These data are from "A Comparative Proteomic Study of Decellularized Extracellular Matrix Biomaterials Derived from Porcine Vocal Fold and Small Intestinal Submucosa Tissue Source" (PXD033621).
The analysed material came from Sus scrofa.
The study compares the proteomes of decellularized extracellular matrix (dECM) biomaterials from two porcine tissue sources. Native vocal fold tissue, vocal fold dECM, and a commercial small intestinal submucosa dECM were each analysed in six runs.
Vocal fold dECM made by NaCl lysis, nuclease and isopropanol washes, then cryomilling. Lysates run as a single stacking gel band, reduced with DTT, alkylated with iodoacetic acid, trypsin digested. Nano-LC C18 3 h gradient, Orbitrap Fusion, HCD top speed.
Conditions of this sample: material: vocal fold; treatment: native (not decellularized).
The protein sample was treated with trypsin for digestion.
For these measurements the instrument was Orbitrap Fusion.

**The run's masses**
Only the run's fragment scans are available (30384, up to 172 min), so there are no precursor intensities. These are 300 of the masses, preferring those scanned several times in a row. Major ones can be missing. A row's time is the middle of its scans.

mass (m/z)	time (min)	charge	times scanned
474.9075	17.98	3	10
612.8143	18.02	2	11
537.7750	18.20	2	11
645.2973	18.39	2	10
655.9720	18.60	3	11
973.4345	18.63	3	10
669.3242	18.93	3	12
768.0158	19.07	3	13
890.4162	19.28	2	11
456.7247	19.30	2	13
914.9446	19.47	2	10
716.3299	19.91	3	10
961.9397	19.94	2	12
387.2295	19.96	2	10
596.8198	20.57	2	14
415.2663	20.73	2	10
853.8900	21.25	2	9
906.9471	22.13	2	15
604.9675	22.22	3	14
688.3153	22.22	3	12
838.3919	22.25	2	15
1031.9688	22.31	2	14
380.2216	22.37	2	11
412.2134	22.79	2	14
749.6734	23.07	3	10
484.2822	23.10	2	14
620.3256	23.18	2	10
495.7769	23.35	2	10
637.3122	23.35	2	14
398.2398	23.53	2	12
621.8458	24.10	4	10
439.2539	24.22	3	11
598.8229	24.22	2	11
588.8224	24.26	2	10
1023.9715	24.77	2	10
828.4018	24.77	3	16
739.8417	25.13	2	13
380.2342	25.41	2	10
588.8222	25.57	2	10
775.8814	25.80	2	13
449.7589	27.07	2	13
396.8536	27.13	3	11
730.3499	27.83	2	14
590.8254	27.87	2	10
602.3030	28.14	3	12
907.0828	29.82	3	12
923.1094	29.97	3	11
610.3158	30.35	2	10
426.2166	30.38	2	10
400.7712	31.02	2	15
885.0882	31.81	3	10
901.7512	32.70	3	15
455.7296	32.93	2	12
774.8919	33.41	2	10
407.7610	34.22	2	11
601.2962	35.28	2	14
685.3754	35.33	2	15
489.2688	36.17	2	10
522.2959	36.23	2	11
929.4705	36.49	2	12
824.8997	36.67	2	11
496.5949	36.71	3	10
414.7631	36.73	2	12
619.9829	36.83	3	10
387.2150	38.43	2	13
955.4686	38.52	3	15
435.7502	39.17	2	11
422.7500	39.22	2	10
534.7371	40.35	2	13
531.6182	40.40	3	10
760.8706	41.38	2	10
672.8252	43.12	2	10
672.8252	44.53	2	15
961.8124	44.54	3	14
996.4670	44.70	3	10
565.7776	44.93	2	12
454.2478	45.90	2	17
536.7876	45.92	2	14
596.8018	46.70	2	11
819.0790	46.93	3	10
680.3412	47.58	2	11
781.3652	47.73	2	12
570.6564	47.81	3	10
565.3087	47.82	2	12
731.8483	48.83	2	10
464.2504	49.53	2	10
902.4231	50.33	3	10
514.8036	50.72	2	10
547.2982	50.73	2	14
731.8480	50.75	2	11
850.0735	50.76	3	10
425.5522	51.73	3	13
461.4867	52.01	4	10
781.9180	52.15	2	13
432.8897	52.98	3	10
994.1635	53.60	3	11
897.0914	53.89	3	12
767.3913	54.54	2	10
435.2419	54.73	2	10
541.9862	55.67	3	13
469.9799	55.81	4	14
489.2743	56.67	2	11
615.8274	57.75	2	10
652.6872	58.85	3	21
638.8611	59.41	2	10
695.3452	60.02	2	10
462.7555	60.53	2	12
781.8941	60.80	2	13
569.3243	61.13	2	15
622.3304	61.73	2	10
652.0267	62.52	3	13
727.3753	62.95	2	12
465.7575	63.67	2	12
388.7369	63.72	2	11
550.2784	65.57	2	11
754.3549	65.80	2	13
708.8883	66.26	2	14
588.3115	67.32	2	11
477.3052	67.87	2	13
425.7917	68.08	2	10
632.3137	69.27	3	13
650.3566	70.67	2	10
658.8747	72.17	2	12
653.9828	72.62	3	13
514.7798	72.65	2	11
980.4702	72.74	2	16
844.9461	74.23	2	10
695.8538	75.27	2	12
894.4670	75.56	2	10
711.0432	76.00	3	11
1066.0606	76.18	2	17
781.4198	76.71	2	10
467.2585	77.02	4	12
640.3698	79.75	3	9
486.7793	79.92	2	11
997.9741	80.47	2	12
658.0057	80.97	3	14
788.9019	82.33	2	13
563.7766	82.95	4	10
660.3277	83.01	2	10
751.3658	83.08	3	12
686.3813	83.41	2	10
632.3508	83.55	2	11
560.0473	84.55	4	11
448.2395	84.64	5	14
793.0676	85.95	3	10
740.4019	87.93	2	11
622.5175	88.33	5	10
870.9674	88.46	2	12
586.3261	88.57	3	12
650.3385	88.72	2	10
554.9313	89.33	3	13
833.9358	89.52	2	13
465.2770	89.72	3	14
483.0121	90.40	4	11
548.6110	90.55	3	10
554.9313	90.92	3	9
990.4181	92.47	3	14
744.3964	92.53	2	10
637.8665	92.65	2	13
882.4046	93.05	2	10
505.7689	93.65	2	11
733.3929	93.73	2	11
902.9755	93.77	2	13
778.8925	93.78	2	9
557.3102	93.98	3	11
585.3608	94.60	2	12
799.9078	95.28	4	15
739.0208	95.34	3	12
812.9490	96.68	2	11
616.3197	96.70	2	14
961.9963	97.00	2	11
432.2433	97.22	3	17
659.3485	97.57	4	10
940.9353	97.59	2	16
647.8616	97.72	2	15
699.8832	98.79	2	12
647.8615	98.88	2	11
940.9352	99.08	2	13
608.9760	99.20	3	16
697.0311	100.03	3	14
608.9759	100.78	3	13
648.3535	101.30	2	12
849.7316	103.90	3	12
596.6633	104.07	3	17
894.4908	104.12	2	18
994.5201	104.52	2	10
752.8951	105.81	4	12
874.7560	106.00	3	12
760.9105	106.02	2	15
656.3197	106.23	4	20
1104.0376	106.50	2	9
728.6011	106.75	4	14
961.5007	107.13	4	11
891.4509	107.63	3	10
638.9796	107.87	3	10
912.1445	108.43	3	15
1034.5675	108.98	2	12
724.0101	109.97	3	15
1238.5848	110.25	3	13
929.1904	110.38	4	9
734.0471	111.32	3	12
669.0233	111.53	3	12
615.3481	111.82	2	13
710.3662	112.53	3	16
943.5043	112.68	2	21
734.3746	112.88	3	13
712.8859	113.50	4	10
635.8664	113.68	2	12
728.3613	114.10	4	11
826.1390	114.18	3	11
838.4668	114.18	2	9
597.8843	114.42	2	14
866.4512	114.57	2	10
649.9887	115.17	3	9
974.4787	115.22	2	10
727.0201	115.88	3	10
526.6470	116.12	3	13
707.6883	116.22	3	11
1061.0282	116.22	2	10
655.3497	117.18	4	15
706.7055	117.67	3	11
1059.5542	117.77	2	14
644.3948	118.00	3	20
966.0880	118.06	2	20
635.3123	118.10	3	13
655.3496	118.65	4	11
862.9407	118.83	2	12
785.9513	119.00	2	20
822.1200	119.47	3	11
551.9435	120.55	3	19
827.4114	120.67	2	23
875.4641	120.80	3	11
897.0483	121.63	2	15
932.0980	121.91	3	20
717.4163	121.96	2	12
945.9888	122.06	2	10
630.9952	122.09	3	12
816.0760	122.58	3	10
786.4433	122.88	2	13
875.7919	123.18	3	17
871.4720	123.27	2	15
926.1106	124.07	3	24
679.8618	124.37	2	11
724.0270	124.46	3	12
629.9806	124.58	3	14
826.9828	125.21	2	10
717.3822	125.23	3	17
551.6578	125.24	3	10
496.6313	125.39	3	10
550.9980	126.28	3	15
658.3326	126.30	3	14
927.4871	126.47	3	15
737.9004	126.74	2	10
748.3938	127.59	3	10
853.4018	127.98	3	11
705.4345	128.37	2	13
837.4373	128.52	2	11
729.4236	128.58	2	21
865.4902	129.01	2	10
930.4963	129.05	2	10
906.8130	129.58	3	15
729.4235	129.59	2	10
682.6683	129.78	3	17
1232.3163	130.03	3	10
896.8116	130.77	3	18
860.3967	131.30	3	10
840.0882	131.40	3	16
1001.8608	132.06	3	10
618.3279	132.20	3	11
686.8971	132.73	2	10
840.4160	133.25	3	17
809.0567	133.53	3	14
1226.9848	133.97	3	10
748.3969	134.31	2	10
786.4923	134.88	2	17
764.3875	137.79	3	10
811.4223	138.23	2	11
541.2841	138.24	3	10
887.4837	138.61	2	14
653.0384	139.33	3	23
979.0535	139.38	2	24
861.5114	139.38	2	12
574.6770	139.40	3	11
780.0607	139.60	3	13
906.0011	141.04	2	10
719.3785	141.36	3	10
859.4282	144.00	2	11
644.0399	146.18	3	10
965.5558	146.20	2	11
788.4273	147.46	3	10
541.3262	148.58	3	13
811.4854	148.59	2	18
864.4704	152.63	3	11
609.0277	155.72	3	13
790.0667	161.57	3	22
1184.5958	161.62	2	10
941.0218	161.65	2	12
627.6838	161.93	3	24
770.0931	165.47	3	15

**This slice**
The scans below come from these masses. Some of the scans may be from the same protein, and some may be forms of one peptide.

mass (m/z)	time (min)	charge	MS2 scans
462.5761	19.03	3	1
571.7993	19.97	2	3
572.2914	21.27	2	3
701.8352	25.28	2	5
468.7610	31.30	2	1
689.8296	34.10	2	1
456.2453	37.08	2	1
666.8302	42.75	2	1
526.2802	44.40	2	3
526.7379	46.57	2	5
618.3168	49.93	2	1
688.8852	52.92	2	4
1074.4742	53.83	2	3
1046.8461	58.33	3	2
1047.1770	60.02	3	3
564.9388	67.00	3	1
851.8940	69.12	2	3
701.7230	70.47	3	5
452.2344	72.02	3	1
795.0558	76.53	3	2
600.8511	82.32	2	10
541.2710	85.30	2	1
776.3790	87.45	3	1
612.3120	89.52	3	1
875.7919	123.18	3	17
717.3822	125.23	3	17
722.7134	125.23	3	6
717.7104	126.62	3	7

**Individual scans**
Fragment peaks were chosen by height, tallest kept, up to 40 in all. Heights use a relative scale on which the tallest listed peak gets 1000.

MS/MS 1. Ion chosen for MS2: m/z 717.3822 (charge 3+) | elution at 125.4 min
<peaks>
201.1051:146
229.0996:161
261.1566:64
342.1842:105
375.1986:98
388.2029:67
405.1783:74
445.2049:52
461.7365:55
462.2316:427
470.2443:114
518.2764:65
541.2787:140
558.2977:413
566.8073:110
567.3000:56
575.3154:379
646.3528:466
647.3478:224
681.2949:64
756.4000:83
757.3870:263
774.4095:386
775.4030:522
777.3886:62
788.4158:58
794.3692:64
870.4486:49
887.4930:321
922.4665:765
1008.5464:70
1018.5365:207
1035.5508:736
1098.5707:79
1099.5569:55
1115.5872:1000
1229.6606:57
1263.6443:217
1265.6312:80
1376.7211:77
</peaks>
Peak identities: 261.1566 (y(2)) | 375.1986 (y(3)) | 462.2316 (y(4)) | 575.3154 (y(5)) | 646.3528 (y(6)) | 774.4095 (y(7)) | 887.4930 (y(8)) | 1018.5365 (y(9)) | 1115.5872 (y(10)) | 558.2977 (y(10) 2+) | 775.4030 (b(6)) | 388.2029 (b(6) 2+) | 922.4665 (b(7)) | 461.7365 (b(7) 2+) | 1035.5508 (b(8)) | 518.2764 (b(8) 2+) | 566.8073 (b(9) 2+) | 1263.6443 (b(10)) | 1376.7211 (b(11)) | 788.4158 (b(13) 2+) | 445.2049 (y(4)-NH3) | 756.4000 (y(7)-H2O) | 1098.5707 (y(10)-NH3) | 757.3870 (b(6)-H2O) | 201.1051 (PM-CO internal) | 229.0996 (PM internal) | 342.1842 (LPM internal) | 405.1783 (FEQ internal) | 470.2443 (PMLQ internal) | 541.2787 (PMLQA internal)
Match: KIEFEQFLPMLQAISNNK (confident)
Source protein: Myosin light chain 1/3, skeletal muscle isoform (A0A8D0QDI6)

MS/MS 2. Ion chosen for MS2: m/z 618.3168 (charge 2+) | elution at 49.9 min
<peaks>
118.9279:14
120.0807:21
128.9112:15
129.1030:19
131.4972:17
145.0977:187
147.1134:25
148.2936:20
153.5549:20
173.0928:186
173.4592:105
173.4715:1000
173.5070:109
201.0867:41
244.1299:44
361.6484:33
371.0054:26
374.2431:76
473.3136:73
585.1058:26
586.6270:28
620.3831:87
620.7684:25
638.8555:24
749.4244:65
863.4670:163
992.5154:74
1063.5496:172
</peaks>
Peak identities: 147.1134 (y(1)) | 374.2431 (y(3)) | 473.3136 (y(4)) | 620.3831 (y(5)) | 749.4244 (y(6)) | 863.4670 (y(7)) | 992.5154 (y(8)) | 1063.5496 (y(9)) | 173.0928 (b(2)) | 244.1299 (b(3)) | 129.1030 (y(1)-H2O) | 145.0977 (a(2)) | 201.0867 (AE internal) | 120.0807 (imm(F))
Match: TAAENEFVNLK (confident)
Source protein: a variant or close relative of Keratin, type II cytoskeletal 5 (A0A4X1WBQ8)

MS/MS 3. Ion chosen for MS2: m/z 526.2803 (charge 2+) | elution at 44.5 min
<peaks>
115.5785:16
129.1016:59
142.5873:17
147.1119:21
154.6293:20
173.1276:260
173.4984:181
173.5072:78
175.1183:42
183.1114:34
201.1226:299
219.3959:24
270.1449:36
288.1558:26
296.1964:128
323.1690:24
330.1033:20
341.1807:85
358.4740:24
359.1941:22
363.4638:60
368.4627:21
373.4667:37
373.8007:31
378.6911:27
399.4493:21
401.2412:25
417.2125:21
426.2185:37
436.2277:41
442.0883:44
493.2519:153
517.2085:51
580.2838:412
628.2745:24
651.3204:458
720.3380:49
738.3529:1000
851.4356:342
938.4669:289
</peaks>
Peak identities: 175.1183 (y(1)) | 436.2277 (y(4)) | 493.2519 (y(5)) | 580.2838 (y(6)) | 651.3204 (y(7)) | 738.3529 (y(8)) | 851.4356 (y(9)) | 426.2185 (y(9) 2+) | 938.4669 (y(10)) | 201.1226 (b(2)) | 401.2412 (b(4)) | 720.3380 (y(8)-H2O) | 417.2125 (y(9)-H2O 2+) | 183.1114 (b(2)-H2O) | 296.1964 (b(3)-H2O) | 173.1276 (a(2)) | 270.1449 (SIS-H2O internal) | 288.1558 (SIS internal) | 359.1941 (SISA internal)
Match: ISISASGGGFR (confident)
Source protein: Keratin, type II cytoskeletal 5 (A0A4X1WBQ8) (or a close relative)

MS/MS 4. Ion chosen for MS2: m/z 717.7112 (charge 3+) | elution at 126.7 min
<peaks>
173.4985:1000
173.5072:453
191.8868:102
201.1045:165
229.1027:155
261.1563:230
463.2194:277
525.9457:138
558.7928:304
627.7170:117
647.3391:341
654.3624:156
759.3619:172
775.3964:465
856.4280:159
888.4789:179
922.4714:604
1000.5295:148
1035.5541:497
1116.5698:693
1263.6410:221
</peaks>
Compared with scan 1, this peptide measures about 0.99 Da heavier. The peaks in common include scan 1's b(6), b(7), b(8), b(10) and y(2). Shifted by that mass, divided by the ion's charge: that scan's y(4) to 463.2194, y(8) to 888.4789, y(10) to 1116.5698, y(10) 2+ to 558.7928.
Peak identities: 261.1563 (y(2)) | 463.2194 (y(4)) | 888.4789 (y(8)) | 1116.5698 (y(10)) | 558.7928 (y(10) 2+) | 647.3391 (b(5)) | 775.3964 (b(6)) | 922.4714 (b(7)) | 1035.5541 (b(8)) | 1263.6410 (b(10)) | 201.1045 (PM-CO internal) | 229.1027 (PM internal) | 654.3624 (PMLQAI internal)
Match: KIEFEQFLPMLQAISN[Deamidated]NK (leaning); else KIEFEQFLPMLQAISNN[Deamidated]K (doubtful)
Too few site-determining ions to place the modification firmly.
Source protein: Myosin light chain 1/3, skeletal muscle isoform (A0A8D0QDI6)

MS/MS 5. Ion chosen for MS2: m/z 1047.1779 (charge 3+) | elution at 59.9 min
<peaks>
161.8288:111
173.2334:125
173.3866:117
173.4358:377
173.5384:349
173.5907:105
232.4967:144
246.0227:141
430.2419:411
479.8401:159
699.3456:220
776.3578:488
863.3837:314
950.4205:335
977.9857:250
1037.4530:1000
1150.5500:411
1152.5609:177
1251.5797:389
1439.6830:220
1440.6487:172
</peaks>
Peak identities: 430.2419 (y(4)) | 776.3578 (y(8)) | 863.3837 (y(9)) | 950.4205 (y(10)) | 1037.4530 (y(11)) | 1150.5500 (y(12)) | 1251.5797 (y(13)) | 1439.6830 (y(15)) | 1152.5609 (y(24)-NH3 2+) | 699.3456 (b(15)-H2O 2+)
Match: LTGFATGGNVTHSATITASTTISSSGSSN[Deamidated]GPTR (fairly confident)
Source protein: Keratin 19 (KRT19, A0A8D1DHP1) (or a close relative)

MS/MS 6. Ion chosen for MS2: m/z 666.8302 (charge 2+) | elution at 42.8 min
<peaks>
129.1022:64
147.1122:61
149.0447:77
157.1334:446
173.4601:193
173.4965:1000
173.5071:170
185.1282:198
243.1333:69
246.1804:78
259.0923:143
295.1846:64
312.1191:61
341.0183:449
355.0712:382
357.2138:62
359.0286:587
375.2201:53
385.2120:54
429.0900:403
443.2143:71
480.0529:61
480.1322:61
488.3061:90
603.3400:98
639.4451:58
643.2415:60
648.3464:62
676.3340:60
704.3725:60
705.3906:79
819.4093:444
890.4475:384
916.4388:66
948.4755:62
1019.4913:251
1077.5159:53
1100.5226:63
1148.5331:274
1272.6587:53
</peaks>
Peak identities: 147.1122 (y(1)) | 246.1804 (y(2)) | 375.2201 (y(3)) | 488.3061 (y(4)) | 603.3400 (y(5)) | 704.3725 (y(6)) | 819.4093 (y(7)) | 890.4475 (y(8)) | 1019.4913 (y(9)) | 1148.5331 (y(10)) | 185.1282 (b(2)) | 443.2143 (b(4)) | 129.1022 (y(1)-H2O) | 357.2138 (y(3)-H2O) | 157.1334 (a(2))
Match: ALEEAN[Deamidated]TDLEVK (confident)
Source protein: Keratin 19 (KRT19, A0A8D1DHP1) (or a close relative)

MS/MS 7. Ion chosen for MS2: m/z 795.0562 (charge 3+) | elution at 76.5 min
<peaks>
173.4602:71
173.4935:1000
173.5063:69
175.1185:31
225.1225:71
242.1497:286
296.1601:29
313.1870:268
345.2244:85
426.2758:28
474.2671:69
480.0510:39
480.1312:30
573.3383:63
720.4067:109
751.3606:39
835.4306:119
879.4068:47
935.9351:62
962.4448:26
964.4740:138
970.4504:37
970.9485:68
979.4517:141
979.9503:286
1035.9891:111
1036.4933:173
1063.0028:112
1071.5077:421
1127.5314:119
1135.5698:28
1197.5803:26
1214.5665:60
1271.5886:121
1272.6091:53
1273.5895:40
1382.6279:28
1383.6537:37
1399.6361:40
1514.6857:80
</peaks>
Peak identities: 175.1185 (y(1)) | 345.2244 (y(3)) | 474.2671 (y(4)) | 573.3383 (y(5)) | 720.4067 (y(6)) | 835.4306 (y(7)) | 964.4740 (y(8)) | 1127.5314 (y(9)) | 1214.5665 (y(10)) | 1271.5886 (y(11)) | 1399.6361 (y(12)) | 1514.6857 (y(13)) | 935.9351 (y(16) 2+) | 979.4517 (y(17) 2+) | 1035.9891 (y(18) 2+) | 1071.5077 (y(19) 2+) | 242.1497 (b(2)) | 313.1870 (b(3)) | 426.2758 (b(4)) | 1382.6279 (y(12)-NH3) | 970.4504 (y(17)-H2O 2+) | 1063.0028 (y(19)-NH3 2+) | 225.1225 (b(2)-NH3) | 296.1601 (b(3)-NH3) | 970.9485 (y(17)-H2O 2+ isotope) | 979.9503 (y(17) 2+ isotope) | 1036.4933 (y(18) 2+ isotope)
Match: LQAISNNKDQGSYEDFVEGLR (confident)
Source protein: Myosin light chain 1/3, skeletal muscle isoform (A0A8D0QDI6)

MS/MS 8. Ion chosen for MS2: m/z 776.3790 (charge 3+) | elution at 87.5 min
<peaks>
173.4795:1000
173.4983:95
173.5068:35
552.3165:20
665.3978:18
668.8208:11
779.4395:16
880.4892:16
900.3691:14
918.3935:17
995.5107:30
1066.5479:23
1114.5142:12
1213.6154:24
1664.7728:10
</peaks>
Peak identities: 552.3165 (y(4)) | 665.3978 (y(5)) | 779.4395 (y(6)) | 880.4892 (y(7)) | 995.5107 (y(8)) | 1066.5479 (y(9)) | 1213.6154 (y(10)) | 918.3935 (b(7)) | 1114.5142 (b(9)) | 900.3691 (b(7)-H2O)
Match: EC[Carboxymethyl]LEKQEPVFADTNIYTLR (fairly confident)
Source protein: [histone H3]-lysine(4) N-trimethyltransferase (A0A8D0IWG3)

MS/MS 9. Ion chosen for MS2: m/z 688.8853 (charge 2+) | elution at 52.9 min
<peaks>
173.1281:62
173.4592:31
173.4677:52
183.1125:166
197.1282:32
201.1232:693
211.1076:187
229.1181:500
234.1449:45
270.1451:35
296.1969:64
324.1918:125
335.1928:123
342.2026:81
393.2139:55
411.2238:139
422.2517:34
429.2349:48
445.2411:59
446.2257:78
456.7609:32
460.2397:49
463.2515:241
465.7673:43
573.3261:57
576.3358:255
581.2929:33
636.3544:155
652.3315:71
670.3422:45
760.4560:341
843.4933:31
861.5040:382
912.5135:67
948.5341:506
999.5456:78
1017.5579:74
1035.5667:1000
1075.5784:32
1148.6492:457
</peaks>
Peak identities: 234.1449 (y(2)) | 335.1928 (y(3)) | 463.2515 (y(4)) | 576.3358 (y(5)) | 760.4560 (y(7)) | 861.5040 (y(8)) | 948.5341 (y(9)) | 1035.5667 (y(10)) | 1148.6492 (y(11)) | 229.1181 (b(2)) | 342.2026 (b(3)) | 429.2349 (b(4)) | 445.2411 (y(4)-H2O) | 446.2257 (y(4)-NH3) | 843.4933 (y(8)-H2O) | 422.2517 (y(8)-H2O 2+) | 465.7673 (y(9)-H2O 2+) | 1017.5579 (y(10)-H2O) | 211.1076 (b(2)-H2O) | 324.1918 (b(3)-H2O) | 411.2238 (b(4)-H2O) | 670.3422 (b(7)-H2O) | 201.1232 (a(2))
Match: EVISSTALIQTSK (confident)
Source protein: Keratin 19 (KRT19, A0A8D1DHP1) (or a close relative)

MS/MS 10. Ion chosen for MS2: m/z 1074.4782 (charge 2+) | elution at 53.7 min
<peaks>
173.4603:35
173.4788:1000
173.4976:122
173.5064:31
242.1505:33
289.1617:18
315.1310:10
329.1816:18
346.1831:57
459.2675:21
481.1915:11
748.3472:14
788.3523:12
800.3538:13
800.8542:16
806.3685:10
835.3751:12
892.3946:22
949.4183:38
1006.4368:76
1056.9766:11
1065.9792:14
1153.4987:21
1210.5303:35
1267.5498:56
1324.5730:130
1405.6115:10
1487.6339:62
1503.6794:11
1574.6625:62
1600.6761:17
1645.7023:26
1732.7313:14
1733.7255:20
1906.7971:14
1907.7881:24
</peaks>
Peak identities: 289.1617 (y(3)) | 346.1831 (y(4)) | 459.2675 (y(5)) | 748.3472 (y(7)) | 835.3751 (y(8)) | 892.3946 (y(9)) | 949.4183 (y(10)) | 1006.4368 (y(11)) | 1153.4987 (y(12)) | 1210.5303 (y(13)) | 1267.5498 (y(14)) | 1324.5730 (y(15)) | 1487.6339 (y(16)) | 1574.6625 (y(17)) | 1645.7023 (y(18)) | 1732.7313 (y(19)) | 1906.7971 (y(21)) | 242.1505 (b(2)) | 329.1816 (b(3)) | 806.3685 (b(8)-H2O) | 1733.7255 (y(19) isotope) | 1907.7881 (y(21) isotope)
Match: LQSSSASYGGGFGGGSC[Carboxymethyl]QLGGGR (confident)
Source protein: Keratin 19 (KRT19, A0A8D1DHP1) (or a close relative)

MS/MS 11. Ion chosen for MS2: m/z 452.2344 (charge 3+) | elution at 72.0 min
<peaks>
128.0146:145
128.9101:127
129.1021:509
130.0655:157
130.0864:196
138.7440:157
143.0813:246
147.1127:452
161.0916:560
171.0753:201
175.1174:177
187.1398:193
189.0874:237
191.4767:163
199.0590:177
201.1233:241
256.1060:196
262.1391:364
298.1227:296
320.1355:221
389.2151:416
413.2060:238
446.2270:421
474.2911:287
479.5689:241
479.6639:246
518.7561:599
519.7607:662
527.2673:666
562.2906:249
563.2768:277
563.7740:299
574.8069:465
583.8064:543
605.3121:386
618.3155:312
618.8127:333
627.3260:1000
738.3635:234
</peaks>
Peak identities: none
Match: unknown

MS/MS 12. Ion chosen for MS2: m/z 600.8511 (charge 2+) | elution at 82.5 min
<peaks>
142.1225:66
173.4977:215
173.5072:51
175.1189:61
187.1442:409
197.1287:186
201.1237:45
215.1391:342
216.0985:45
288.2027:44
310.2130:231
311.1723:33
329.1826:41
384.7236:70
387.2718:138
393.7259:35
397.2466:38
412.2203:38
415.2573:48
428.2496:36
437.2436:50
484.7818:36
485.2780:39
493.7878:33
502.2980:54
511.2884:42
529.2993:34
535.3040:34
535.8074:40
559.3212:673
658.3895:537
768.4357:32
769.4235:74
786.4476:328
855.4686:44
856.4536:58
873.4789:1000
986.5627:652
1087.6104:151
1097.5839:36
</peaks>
Peak identities: 175.1189 (y(1)) | 288.2027 (y(2)) | 387.2718 (y(3)) | 502.2980 (y(4)) | 559.3212 (y(5)) | 658.3895 (y(6)) | 786.4476 (y(7)) | 393.7259 (y(7) 2+) | 873.4789 (y(8)) | 437.2436 (y(8) 2+) | 986.5627 (y(9)) | 493.7878 (y(9) 2+) | 1087.6104 (y(10)) | 215.1391 (b(2)) | 415.2573 (b(4)) | 768.4357 (y(7)-H2O) | 769.4235 (y(7)-NH3) | 384.7236 (y(7)-H2O 2+) | 855.4686 (y(8)-H2O) | 856.4536 (y(8)-NH3) | 484.7818 (y(9)-H2O 2+) | 535.3040 (y(10)-H2O 2+) | 197.1287 (b(2)-H2O) | 310.2130 (b(3)-H2O) | 397.2466 (b(4)-H2O) | 187.1442 (a(2)) | 201.1237 (LS internal) | 216.0985 (SQ internal) | 311.1723 (LSQ-H2O internal) | 329.1826 (LSQ internal) | 428.2496 (LSQV internal) | 535.8074 (y(10)-H2O 2+ isotope)
Match: ITLSQVGDVLR (confident)
Source protein: Myosin light chain 1/3, skeletal muscle isoform (A0A8D0QDI6)

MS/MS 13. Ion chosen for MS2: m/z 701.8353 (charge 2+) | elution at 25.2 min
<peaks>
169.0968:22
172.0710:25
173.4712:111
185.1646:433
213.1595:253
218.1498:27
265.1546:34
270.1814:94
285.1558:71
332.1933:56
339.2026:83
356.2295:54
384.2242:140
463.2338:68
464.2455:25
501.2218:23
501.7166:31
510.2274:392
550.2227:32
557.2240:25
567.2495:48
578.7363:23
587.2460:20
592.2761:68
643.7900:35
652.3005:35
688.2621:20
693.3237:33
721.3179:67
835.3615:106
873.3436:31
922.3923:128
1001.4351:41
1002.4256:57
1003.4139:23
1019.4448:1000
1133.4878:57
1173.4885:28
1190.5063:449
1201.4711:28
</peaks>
Peak identities: 218.1498 (y(2)) | 332.1933 (y(3)) | 463.2338 (y(4)) | 592.2761 (y(5)) | 721.3179 (y(6)) | 835.3615 (y(7)) | 922.3923 (y(8)) | 1019.4448 (y(9)) | 510.2274 (y(9) 2+) | 1133.4878 (y(10)) | 567.2495 (y(10) 2+) | 1190.5063 (y(11)) | 652.3005 (y(12) 2+) | 213.1595 (b(2)) | 270.1814 (b(3)) | 384.2242 (b(4)) | 1001.4351 (y(9)-H2O) | 1002.4256 (y(9)-NH3) | 501.2218 (y(9)-H2O 2+) | 501.7166 (y(9)-NH3 2+) | 1173.4885 (y(11)-NH3) | 587.2460 (y(11)-NH3 2+) | 643.7900 (y(12)-NH3 2+) | 464.2455 (b(5)-NH3) | 185.1646 (a(2)) | 356.2295 (a(4)) | 693.3237 (parent-NH3 2+) | 172.0710 (GN internal) | 285.1558 (LGN internal) | 557.2240 (PSNEE internal) | 688.2621 (PSNEEM internal)
Match: VLGNPSNEEMNAK (confident)
Source protein: Myosin light chain 1/3, skeletal muscle isoform (A0A8D0QDI6)

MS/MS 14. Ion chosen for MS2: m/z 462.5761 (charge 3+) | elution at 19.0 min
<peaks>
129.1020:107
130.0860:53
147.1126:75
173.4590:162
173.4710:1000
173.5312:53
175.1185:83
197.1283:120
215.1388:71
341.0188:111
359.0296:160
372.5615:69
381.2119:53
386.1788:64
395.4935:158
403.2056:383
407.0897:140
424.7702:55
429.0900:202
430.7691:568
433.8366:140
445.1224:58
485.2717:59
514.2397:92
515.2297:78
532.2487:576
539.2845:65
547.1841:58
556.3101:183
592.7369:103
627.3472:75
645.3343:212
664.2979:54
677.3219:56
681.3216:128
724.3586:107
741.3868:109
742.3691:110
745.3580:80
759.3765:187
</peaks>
Peak identities: 175.1185 (y(1)) | 403.2056 (y(3)) | 532.2487 (y(4)) | 645.3343 (y(5)) | 759.3765 (y(6)) | 485.2717 (b(4)) | 556.3101 (b(5)) | 627.3472 (b(6)) | 741.3868 (b(7)) | 386.1788 (y(3)-NH3) | 514.2397 (y(4)-H2O) | 539.2845 (b(5)-NH3) | 724.3586 (b(7)-NH3)
Match: DKIQAANIENNR (confident)
Source protein: Keratin 19 (KRT19, A0A8D1DHP1) (or a close relative)

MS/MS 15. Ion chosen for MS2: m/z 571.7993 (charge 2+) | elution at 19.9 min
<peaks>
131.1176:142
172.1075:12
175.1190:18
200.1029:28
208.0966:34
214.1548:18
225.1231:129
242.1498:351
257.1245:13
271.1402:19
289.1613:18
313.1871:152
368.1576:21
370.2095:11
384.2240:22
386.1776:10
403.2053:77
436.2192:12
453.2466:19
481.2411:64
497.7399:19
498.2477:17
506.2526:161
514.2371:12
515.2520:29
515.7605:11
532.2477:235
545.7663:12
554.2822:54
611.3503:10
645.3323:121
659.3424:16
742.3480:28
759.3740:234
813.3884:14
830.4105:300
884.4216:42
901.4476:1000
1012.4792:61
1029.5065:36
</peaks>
Compared with scan 14, this peptide measures about 243.12 Da lighter. The peaks in common include that scan's y(1), y(3), y(4), y(5) and y(6). Shifted by that mass: that scan's b(4) to 242.1498 (b(2) here), b(5) to 313.1871 (b(3) here), b(6) to 384.2240 (b(4) here).
Peak identities: 175.1190 (y(1)) | 289.1613 (y(2)) | 403.2053 (y(3)) | 532.2477 (y(4)) | 645.3323 (y(5)) | 759.3740 (y(6)) | 830.4105 (y(7)) | 901.4476 (y(8)) | 1029.5065 (y(9)) | 515.2520 (y(9) 2+) | 242.1498 (b(2)) | 313.1871 (b(3)) | 384.2240 (b(4)) | 611.3503 (b(6)) | 386.1776 (y(3)-NH3) | 514.2371 (y(4)-H2O) | 742.3480 (y(6)-NH3) | 813.3884 (y(7)-NH3) | 884.4216 (y(8)-NH3) | 1012.4792 (y(9)-NH3) | 506.2526 (y(9)-H2O 2+) | 225.1231 (b(2)-NH3) | 481.2411 (b(5)-NH3) | 214.1548 (a(2)) | 172.1075 (QA-CO internal) | 200.1029 (QA internal) | 257.1245 (AAN internal) | 271.1402 (QAA internal) | 370.2095 (AANI internal)
Match: IQAANIENNR (confident)
Source protein: Keratin 19 (KRT19, A0A8D1DHP1) (or a close relative)

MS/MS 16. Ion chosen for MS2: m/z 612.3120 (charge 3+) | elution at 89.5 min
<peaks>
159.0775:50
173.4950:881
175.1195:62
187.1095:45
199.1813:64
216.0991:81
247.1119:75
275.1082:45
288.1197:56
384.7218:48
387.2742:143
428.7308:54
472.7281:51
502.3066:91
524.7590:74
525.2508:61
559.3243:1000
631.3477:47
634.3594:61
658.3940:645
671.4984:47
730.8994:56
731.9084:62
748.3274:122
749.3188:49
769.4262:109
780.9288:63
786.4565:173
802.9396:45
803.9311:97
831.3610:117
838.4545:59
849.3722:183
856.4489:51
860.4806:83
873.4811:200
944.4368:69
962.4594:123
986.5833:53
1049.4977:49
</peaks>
Relative to scan 12, this peptide measures about 634.23 Da heavier. Shared peaks include that scan's y(1), y(3), y(4), y(5), y(6), y(7), y(8) and y(9). Moved by the same mass: scan 12's b(2) to 849.3722 (b(7) here), b(4) to 1049.4977 (b(9) here).
Peak identities: 175.1195 (y(1)) | 387.2742 (y(3)) | 502.3066 (y(4)) | 559.3243 (y(5)) | 658.3940 (y(6)) | 786.4565 (y(7)) | 873.4811 (y(8)) | 986.5833 (y(9)) | 159.0775 (b(2)) | 288.1197 (b(3)) | 748.3274 (b(6)) | 849.3722 (b(7)) | 962.4594 (b(8)) | 1049.4977 (b(9)) | 525.2508 (b(9) 2+) | 769.4262 (y(7)-NH3) | 384.7218 (y(7)-H2O 2+) | 856.4489 (y(8)-NH3) | 428.7308 (y(8)-NH3 2+) | 831.3610 (b(7)-H2O) | 944.4368 (b(8)-H2O) | 472.7281 (b(8)-H2O 2+) | 216.0991 (SQ internal)
Match: TGEC[Carboxymethyl]K[Carboxymethyl]ITLSQVGDVLR (leaning)
Source protein: Myosin light chain 1/3, skeletal muscle isoform (A0A8D0QDI6), if the peptide is right

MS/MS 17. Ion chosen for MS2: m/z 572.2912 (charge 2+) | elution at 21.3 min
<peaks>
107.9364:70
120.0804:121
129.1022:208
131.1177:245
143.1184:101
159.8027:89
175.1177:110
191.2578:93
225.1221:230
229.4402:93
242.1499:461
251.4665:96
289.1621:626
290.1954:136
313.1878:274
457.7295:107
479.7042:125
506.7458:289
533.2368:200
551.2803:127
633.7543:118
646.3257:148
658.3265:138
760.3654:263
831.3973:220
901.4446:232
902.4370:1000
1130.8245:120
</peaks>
Against scan 15, the neutral mass is about 0.98 Da heavier. Shared peaks include scan 15's b(2), b(3), y(1) and y(2). Shifted by that mass: scan 15's y(4) to 533.2368, y(5) to 646.3257, y(6) to 760.3654, y(7) to 831.3973, y(8) to 902.4370.
Peak identities: 175.1177 (y(1)) | 289.1621 (y(2)) | 533.2368 (y(4)) | 646.3257 (y(5)) | 760.3654 (y(6)) | 831.3973 (y(7)) | 902.4370 (y(8)) | 242.1499 (b(2)) | 313.1878 (b(3)) | 506.7458 (y(9)-H2O 2+) | 225.1221 (b(2)-NH3)
Match: IQAANIEN[Deamidated]NR (fairly confident)
Source protein: Keratin 19 (KRT19, A0A8D1DHP1) (or a close relative)

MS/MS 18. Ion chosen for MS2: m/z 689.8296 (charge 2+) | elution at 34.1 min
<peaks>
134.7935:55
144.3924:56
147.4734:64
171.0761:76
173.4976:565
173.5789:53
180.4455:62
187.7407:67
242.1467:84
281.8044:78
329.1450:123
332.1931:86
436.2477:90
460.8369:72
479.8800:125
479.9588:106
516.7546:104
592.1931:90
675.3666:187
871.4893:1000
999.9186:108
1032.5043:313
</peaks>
Peak identities: 332.1931 (y(3)) | 675.3666 (y(6)) | 871.4893 (y(8)) | 436.2477 (y(8) 2+) | 1032.5043 (y(9)) | 516.7546 (y(9) 2+) | 329.1450 (b(4)-H2O)
Match: ASSTC[Carboxymethyl]PVTLENAK (fairly confident)
Source protein: Short/branched chain specific acyl-CoA dehydrogenase, mitochondrial (ACADSB, A0A4X1SF08)

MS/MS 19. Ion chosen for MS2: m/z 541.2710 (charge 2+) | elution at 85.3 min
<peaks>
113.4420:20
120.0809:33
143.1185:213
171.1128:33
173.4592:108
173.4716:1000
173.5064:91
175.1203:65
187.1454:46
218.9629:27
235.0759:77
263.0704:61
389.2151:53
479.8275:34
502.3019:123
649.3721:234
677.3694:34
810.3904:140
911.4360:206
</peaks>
Peak identities: 175.1203 (y(1)) | 389.2151 (y(3)) | 502.3019 (y(4)) | 649.3721 (y(5)) | 810.3904 (y(6)) | 911.4360 (y(7)) | 171.1128 (b(2)) | 143.1185 (a(2)) | 235.0759 (TC[Carboxymethyl]-CO internal) | 263.0704 (TC[Carboxymethyl] internal) | 120.0809 (imm(F))
Match: GITC[Carboxymethyl]FLVDR (confident)
Source protein: Short/branched chain specific acyl-CoA dehydrogenase, mitochondrial (ACADSB, A0A4X1SF08)

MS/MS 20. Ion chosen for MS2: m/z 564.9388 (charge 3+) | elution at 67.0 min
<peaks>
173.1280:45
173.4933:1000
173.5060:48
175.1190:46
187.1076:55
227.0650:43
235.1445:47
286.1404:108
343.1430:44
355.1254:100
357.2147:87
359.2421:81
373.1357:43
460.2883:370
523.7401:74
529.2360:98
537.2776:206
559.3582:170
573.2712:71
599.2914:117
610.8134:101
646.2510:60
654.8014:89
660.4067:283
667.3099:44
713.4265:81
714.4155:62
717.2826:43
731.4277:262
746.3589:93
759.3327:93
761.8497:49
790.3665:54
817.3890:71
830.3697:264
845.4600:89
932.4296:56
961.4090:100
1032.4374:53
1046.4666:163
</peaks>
Peak identities: none
Match: unknown
Several fragments fit a peptide of similar m/z: YSHEEIAMATVTALR (3+), giving 175.1190 (y(1)) | 359.2421 (y(3)) | 460.2883 (y(4)) | 559.3582 (y(5)) | 646.2510 (b(5)) | 660.4067 (y(6)) | 759.3327 (b(6)) | 830.3697 (b(7)) | 961.4090 (b(8))

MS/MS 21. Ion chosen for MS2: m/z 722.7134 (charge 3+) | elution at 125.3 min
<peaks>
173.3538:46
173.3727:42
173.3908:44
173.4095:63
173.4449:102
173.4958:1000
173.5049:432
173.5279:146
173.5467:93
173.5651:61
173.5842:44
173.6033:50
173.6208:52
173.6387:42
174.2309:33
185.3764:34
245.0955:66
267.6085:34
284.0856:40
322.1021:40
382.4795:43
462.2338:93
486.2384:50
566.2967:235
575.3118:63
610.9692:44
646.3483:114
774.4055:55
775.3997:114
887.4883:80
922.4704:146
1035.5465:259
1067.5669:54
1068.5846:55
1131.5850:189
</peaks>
Against scan 1, this peptide measures about 15.99 Da heavier. The peaks in common include that scan's b(6), b(7), b(8), y(4), y(5), y(6), y(7) and y(8). Moved by the same mass, divided by the ion's charge: that scan's y(10) to 1131.5850, y(10) 2+ to 566.2967.
Peak identities: 462.2338 (y(4)) | 575.3118 (y(5)) | 646.3483 (y(6)) | 774.4055 (y(7)) | 887.4883 (y(8)) | 1131.5850 (y(10)) | 566.2967 (y(10) 2+) | 775.3997 (b(6)) | 922.4704 (b(7)) | 1035.5465 (b(8)) | 486.2384 (PM[Oxidation]LQ internal)
Match: KIEFEQFLPM[Oxidation]LQAISNNK (fairly confident)
Source protein: Myosin light chain 1/3, skeletal muscle isoform (A0A8D0QDI6)

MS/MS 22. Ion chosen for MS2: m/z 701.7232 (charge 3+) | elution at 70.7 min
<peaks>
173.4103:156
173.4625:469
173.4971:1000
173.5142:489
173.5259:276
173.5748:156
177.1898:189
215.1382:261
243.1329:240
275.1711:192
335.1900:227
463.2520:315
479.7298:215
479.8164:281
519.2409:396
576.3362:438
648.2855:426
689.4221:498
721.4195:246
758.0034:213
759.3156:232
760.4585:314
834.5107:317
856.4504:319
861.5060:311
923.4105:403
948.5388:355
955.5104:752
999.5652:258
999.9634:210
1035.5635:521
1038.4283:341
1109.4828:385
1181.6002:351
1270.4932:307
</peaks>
Against scan 9, the neutral mass is about 726.39 Da heavier. Recurring here: scan 9's y(3), y(4), y(5), y(7), y(8), y(9) and y(10). Moved by the same mass: that scan's b(2) to 955.5104 (b(8) here).
Peak identities: 335.1900 (y(3)) | 463.2520 (y(4)) | 576.3362 (y(5)) | 689.4221 (y(6)) | 760.4585 (y(7)) | 861.5060 (y(8)) | 948.5388 (y(9)) | 1035.5635 (y(10)) | 243.1329 (b(2)) | 856.4504 (b(7)) | 955.5104 (b(8)) | 215.1382 (a(2))
Match: IEELNKEVISSTALIQTSK (confident)
Source protein: Keratin 19 (KRT19, A0A8D1DHP1) (or a close relative)
Probably co-isolated: LKPDPVALC[Carboxymethyl]ADFQEDEQK (3+), giving 275.1711 (y(2)) | 519.2409 (y(4)) | 648.2855 (y(5)) | 834.5107 (b(8)) | 923.4105 (y(7)) | 1109.4828 (y(9)) | 1270.4932 (y(10))

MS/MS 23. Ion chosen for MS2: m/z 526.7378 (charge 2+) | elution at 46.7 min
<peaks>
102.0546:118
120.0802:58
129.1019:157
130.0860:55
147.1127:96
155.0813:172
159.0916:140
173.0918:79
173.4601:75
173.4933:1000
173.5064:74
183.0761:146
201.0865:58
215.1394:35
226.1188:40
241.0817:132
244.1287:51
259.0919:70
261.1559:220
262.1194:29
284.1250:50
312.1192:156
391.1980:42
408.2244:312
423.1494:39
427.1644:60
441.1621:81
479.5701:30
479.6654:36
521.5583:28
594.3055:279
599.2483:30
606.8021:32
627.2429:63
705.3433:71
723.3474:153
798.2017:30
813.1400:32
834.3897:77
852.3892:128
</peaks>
Peak identities: 147.1127 (y(1)) | 261.1559 (y(2)) | 408.2244 (y(3)) | 594.3055 (y(4)) | 723.3474 (y(5)) | 852.3892 (y(6)) | 201.0865 (b(2)) | 129.1019 (y(1)-H2O) | 130.0860 (y(1)-NH3) | 244.1287 (y(2)-NH3) | 391.1980 (y(3)-NH3) | 183.0761 (b(2)-H2O) | 312.1192 (b(3)-H2O) | 441.1621 (b(4)-H2O) | 627.2429 (b(5)-H2O) | 102.0546 (a(1)) | 173.0918 (a(2)) | 241.0817 (EE-H2O internal) | 259.0919 (EE internal) | 262.1194 (FN internal) | 120.0802 (imm(F)) | 159.0916 (imm(W))
Match: EAEEWFNK (confident)
Source protein: Keratin 19 (KRT19, A0A8D1DHP1) (or a close relative)

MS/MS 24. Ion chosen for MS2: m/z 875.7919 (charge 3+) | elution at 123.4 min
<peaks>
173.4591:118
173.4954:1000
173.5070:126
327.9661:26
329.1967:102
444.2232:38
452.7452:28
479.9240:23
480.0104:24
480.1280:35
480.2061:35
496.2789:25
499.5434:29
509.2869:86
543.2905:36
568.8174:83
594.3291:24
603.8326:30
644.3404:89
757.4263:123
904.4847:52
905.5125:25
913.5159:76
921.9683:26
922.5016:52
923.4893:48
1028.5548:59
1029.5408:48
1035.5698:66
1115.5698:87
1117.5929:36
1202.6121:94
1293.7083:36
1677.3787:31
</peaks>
Peak identities: none
Match: unidentified

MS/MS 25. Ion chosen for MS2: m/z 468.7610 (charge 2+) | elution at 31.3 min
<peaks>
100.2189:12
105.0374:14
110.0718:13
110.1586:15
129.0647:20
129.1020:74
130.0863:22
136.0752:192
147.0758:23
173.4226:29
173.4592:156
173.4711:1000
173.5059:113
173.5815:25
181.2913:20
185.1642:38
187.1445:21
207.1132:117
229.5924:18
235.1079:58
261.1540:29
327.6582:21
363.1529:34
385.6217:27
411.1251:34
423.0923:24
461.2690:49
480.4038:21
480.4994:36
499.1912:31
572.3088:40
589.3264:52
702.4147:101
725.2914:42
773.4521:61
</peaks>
Peak identities: 261.1540 (y(2)) | 461.2690 (y(4)) | 589.3264 (y(5)) | 702.4147 (y(6)) | 773.4521 (y(7)) | 235.1079 (b(2)) | 129.1020 (y(1)-H2O) | 130.0863 (y(1)-NH3) | 572.3088 (y(5)-NH3) | 207.1132 (a(2)) | 136.0752 (imm(Y))
Match: YAIQSLNK (confident)
Source protein: Short/branched chain specific acyl-CoA dehydrogenase, mitochondrial (ACADSB, A0A4X1SF08)

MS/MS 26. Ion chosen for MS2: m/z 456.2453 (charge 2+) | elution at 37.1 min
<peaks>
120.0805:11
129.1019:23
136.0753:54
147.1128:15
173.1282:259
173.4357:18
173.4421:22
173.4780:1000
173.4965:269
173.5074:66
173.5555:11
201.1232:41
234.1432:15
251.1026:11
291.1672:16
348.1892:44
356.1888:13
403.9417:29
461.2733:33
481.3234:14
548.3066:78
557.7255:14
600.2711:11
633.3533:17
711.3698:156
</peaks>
Peak identities: 147.1128 (y(1)) | 234.1432 (y(2)) | 291.1672 (y(3)) | 348.1892 (y(4)) | 461.2733 (y(5)) | 548.3066 (y(6)) | 711.3698 (y(7)) | 356.1888 (y(7) 2+) | 201.1232 (b(2)) | 129.1019 (y(1)-H2O) | 173.1282 (a(2)) | 136.0753 (imm(Y))
Match: SLYSLGGSK (confident)
Source protein: a variant or close relative of Keratin, type II cytoskeletal 5 (A0A4X1WBQ8)

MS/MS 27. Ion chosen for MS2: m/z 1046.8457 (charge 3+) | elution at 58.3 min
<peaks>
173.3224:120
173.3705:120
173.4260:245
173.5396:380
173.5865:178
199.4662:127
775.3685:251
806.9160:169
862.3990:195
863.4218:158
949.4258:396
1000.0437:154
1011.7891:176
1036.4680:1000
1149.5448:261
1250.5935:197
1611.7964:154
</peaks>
Relative to scan 5, this peptide measures about 1.00 Da lighter. Moved by the same mass: scan 5's y(8) to 775.3685, y(9) to 862.3990, y(10) to 949.4258, y(11) to 1036.4680, y(12) to 1149.5448.
Peak identities: 775.3685 (y(8)) | 862.3990 (y(9)) | 949.4258 (y(10)) | 1036.4680 (y(11)) | 1149.5448 (y(12)) | 1250.5935 (y(13)) | 1611.7964 (b(17)-H2O)
Match: LTGFATGGNVTHSATITASTTISSSGSSNGPTR (tentative)
Source protein: Keratin 19 (KRT19, A0A8D1DHP1) (or a close relative), if the peptide is right

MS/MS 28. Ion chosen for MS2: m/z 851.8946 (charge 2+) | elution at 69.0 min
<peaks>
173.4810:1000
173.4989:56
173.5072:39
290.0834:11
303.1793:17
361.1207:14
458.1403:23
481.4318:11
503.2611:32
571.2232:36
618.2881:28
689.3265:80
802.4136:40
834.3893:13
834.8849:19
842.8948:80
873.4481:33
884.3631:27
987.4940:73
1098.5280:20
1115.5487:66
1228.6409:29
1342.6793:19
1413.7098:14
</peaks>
Peak identities: 303.1793 (y(2)) | 503.2611 (y(4)) | 618.2881 (y(5)) | 689.3265 (y(6)) | 802.4136 (y(7)) | 873.4481 (y(8)) | 987.4940 (y(9)) | 1115.5487 (y(10)) | 1228.6409 (y(11)) | 1342.6793 (y(12)) | 1413.7098 (y(13)) | 290.0834 (b(2)) | 361.1207 (b(3)) | 1098.5280 (y(10)-NH3) | 458.1403 (b(4)-NH3) | 571.2232 (b(5)-NH3) | 884.3631 (b(8)-NH3) | 842.8948 (parent-H2O 2+)
Match: QC[Carboxymethyl]ANLQNAIADAEQR (confident)
Source protein: Keratin, type II cytoskeletal 5 (A0A4X1WBQ8) (or a close relative)

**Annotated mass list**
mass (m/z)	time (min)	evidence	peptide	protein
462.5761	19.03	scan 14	DKIQAANIENNR	KRT19 (or a close relative)
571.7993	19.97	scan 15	IQAANIENNR	KRT19 (or a close relative)
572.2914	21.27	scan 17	IQAANIEN[Deamidated]NR	KRT19 (or a close relative)
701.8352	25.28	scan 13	VLGNPSNEEMNAK	Myosin light chain 1/3, skeletal muscle isoform (A0A8D0QDI6)
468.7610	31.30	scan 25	YAIQSLNK	ACADSB
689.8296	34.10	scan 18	ASSTC[Carboxymethyl]PVTLENAK	ACADSB
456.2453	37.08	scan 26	SLYSLGGSK	a variant or close relative of Keratin, type II cytoskeletal 5 (A0A4X1WBQ8)
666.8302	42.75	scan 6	ALEEAN[Deamidated]TDLEVK	KRT19 (or a close relative)
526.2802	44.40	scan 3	ISISASGGGFR	Keratin, type II cytoskeletal 5 (A0A4X1WBQ8) (or a close relative)
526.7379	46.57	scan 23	EAEEWFNK	KRT19 (or a close relative)
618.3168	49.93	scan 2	TAAENEFVNLK	a variant or close relative of Keratin, type II cytoskeletal 5 (A0A4X1WBQ8)
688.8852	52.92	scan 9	EVISSTALIQTSK	KRT19 (or a close relative)
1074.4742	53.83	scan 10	LQSSSASYGGGFGGGSC[Carboxymethyl]QLGGGR	KRT19 (or a close relative)
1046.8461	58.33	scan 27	LTGFATGGNVTHSATITASTTISSSGSSNGPTR (uncertain)	KRT19 (or a close relative), if the peptide is right
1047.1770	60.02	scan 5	LTGFATGGNVTHSATITASTTISSSGSSN[Deamidated]GPTR	KRT19 (or a close relative)
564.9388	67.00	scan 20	unknown	-
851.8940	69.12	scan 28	QC[Carboxymethyl]ANLQNAIADAEQR	Keratin, type II cytoskeletal 5 (A0A4X1WBQ8) (or a close relative)
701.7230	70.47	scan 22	IEELNKEVISSTALIQTSK	KRT19 (or a close relative)
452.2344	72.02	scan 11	unknown	-
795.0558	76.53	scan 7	LQAISNNKDQGSYEDFVEGLR	Myosin light chain 1/3, skeletal muscle isoform (A0A8D0QDI6)
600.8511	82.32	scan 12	ITLSQVGDVLR	Myosin light chain 1/3, skeletal muscle isoform (A0A8D0QDI6)
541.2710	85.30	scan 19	GITC[Carboxymethyl]FLVDR	ACADSB
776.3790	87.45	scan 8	EC[Carboxymethyl]LEKQEPVFADTNIYTLR	[histone H3]-lysine(4) N-trimethyltransferase (A0A8D0IWG3)
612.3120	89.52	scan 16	TGEC[Carboxymethyl]K[Carboxymethyl]ITLSQVGDVLR (uncertain)	Myosin light chain 1/3, skeletal muscle isoform (A0A8D0QDI6), if the peptide is right
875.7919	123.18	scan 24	unknown	-
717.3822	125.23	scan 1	KIEFEQFLPMLQAISNNK	Myosin light chain 1/3, skeletal muscle isoform (A0A8D0QDI6)
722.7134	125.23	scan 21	KIEFEQFLPM[Oxidation]LQAISNNK	Myosin light chain 1/3, skeletal muscle isoform (A0A8D0QDI6)
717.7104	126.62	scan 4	KIEFEQFLPMLQAISN[Deamidated]NK (site uncertain)	Myosin light chain 1/3, skeletal muscle isoform (A0A8D0QDI6)

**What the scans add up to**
- Scans 1, 4, 7, 12, 13 and 21: 4 peptides of Myosin light chain 1/3, skeletal muscle isoform (A0A8D0QDI6). These scans cover residues 73-83 and 97-140 of its 197 residues. Scan 16 may belong here too.
- Scans 2, 3, 26 and 28: 4 peptides of Keratin, type II cytoskeletal 5 (A0A4X1WBQ8) or of its close relatives.
- Scans 5, 6, 9, 10, 14, 15, 17, 22 and 23: 8 peptides of Keratin 19 (KRT19, A0A8D1DHP1). These scans cover residues 5-27, 122-133, 162-173, 289-296, 298-316 and 414-446 of its 454 residues. Scan 27 may belong here too.
- Scans 18, 19 and 25: 3 peptides of Short/branched chain specific acyl-CoA dehydrogenase, mitochondrial (ACADSB, A0A4X1SF08). These scans cover residues 271-279, 297-309 and 325-332 of its 472 residues.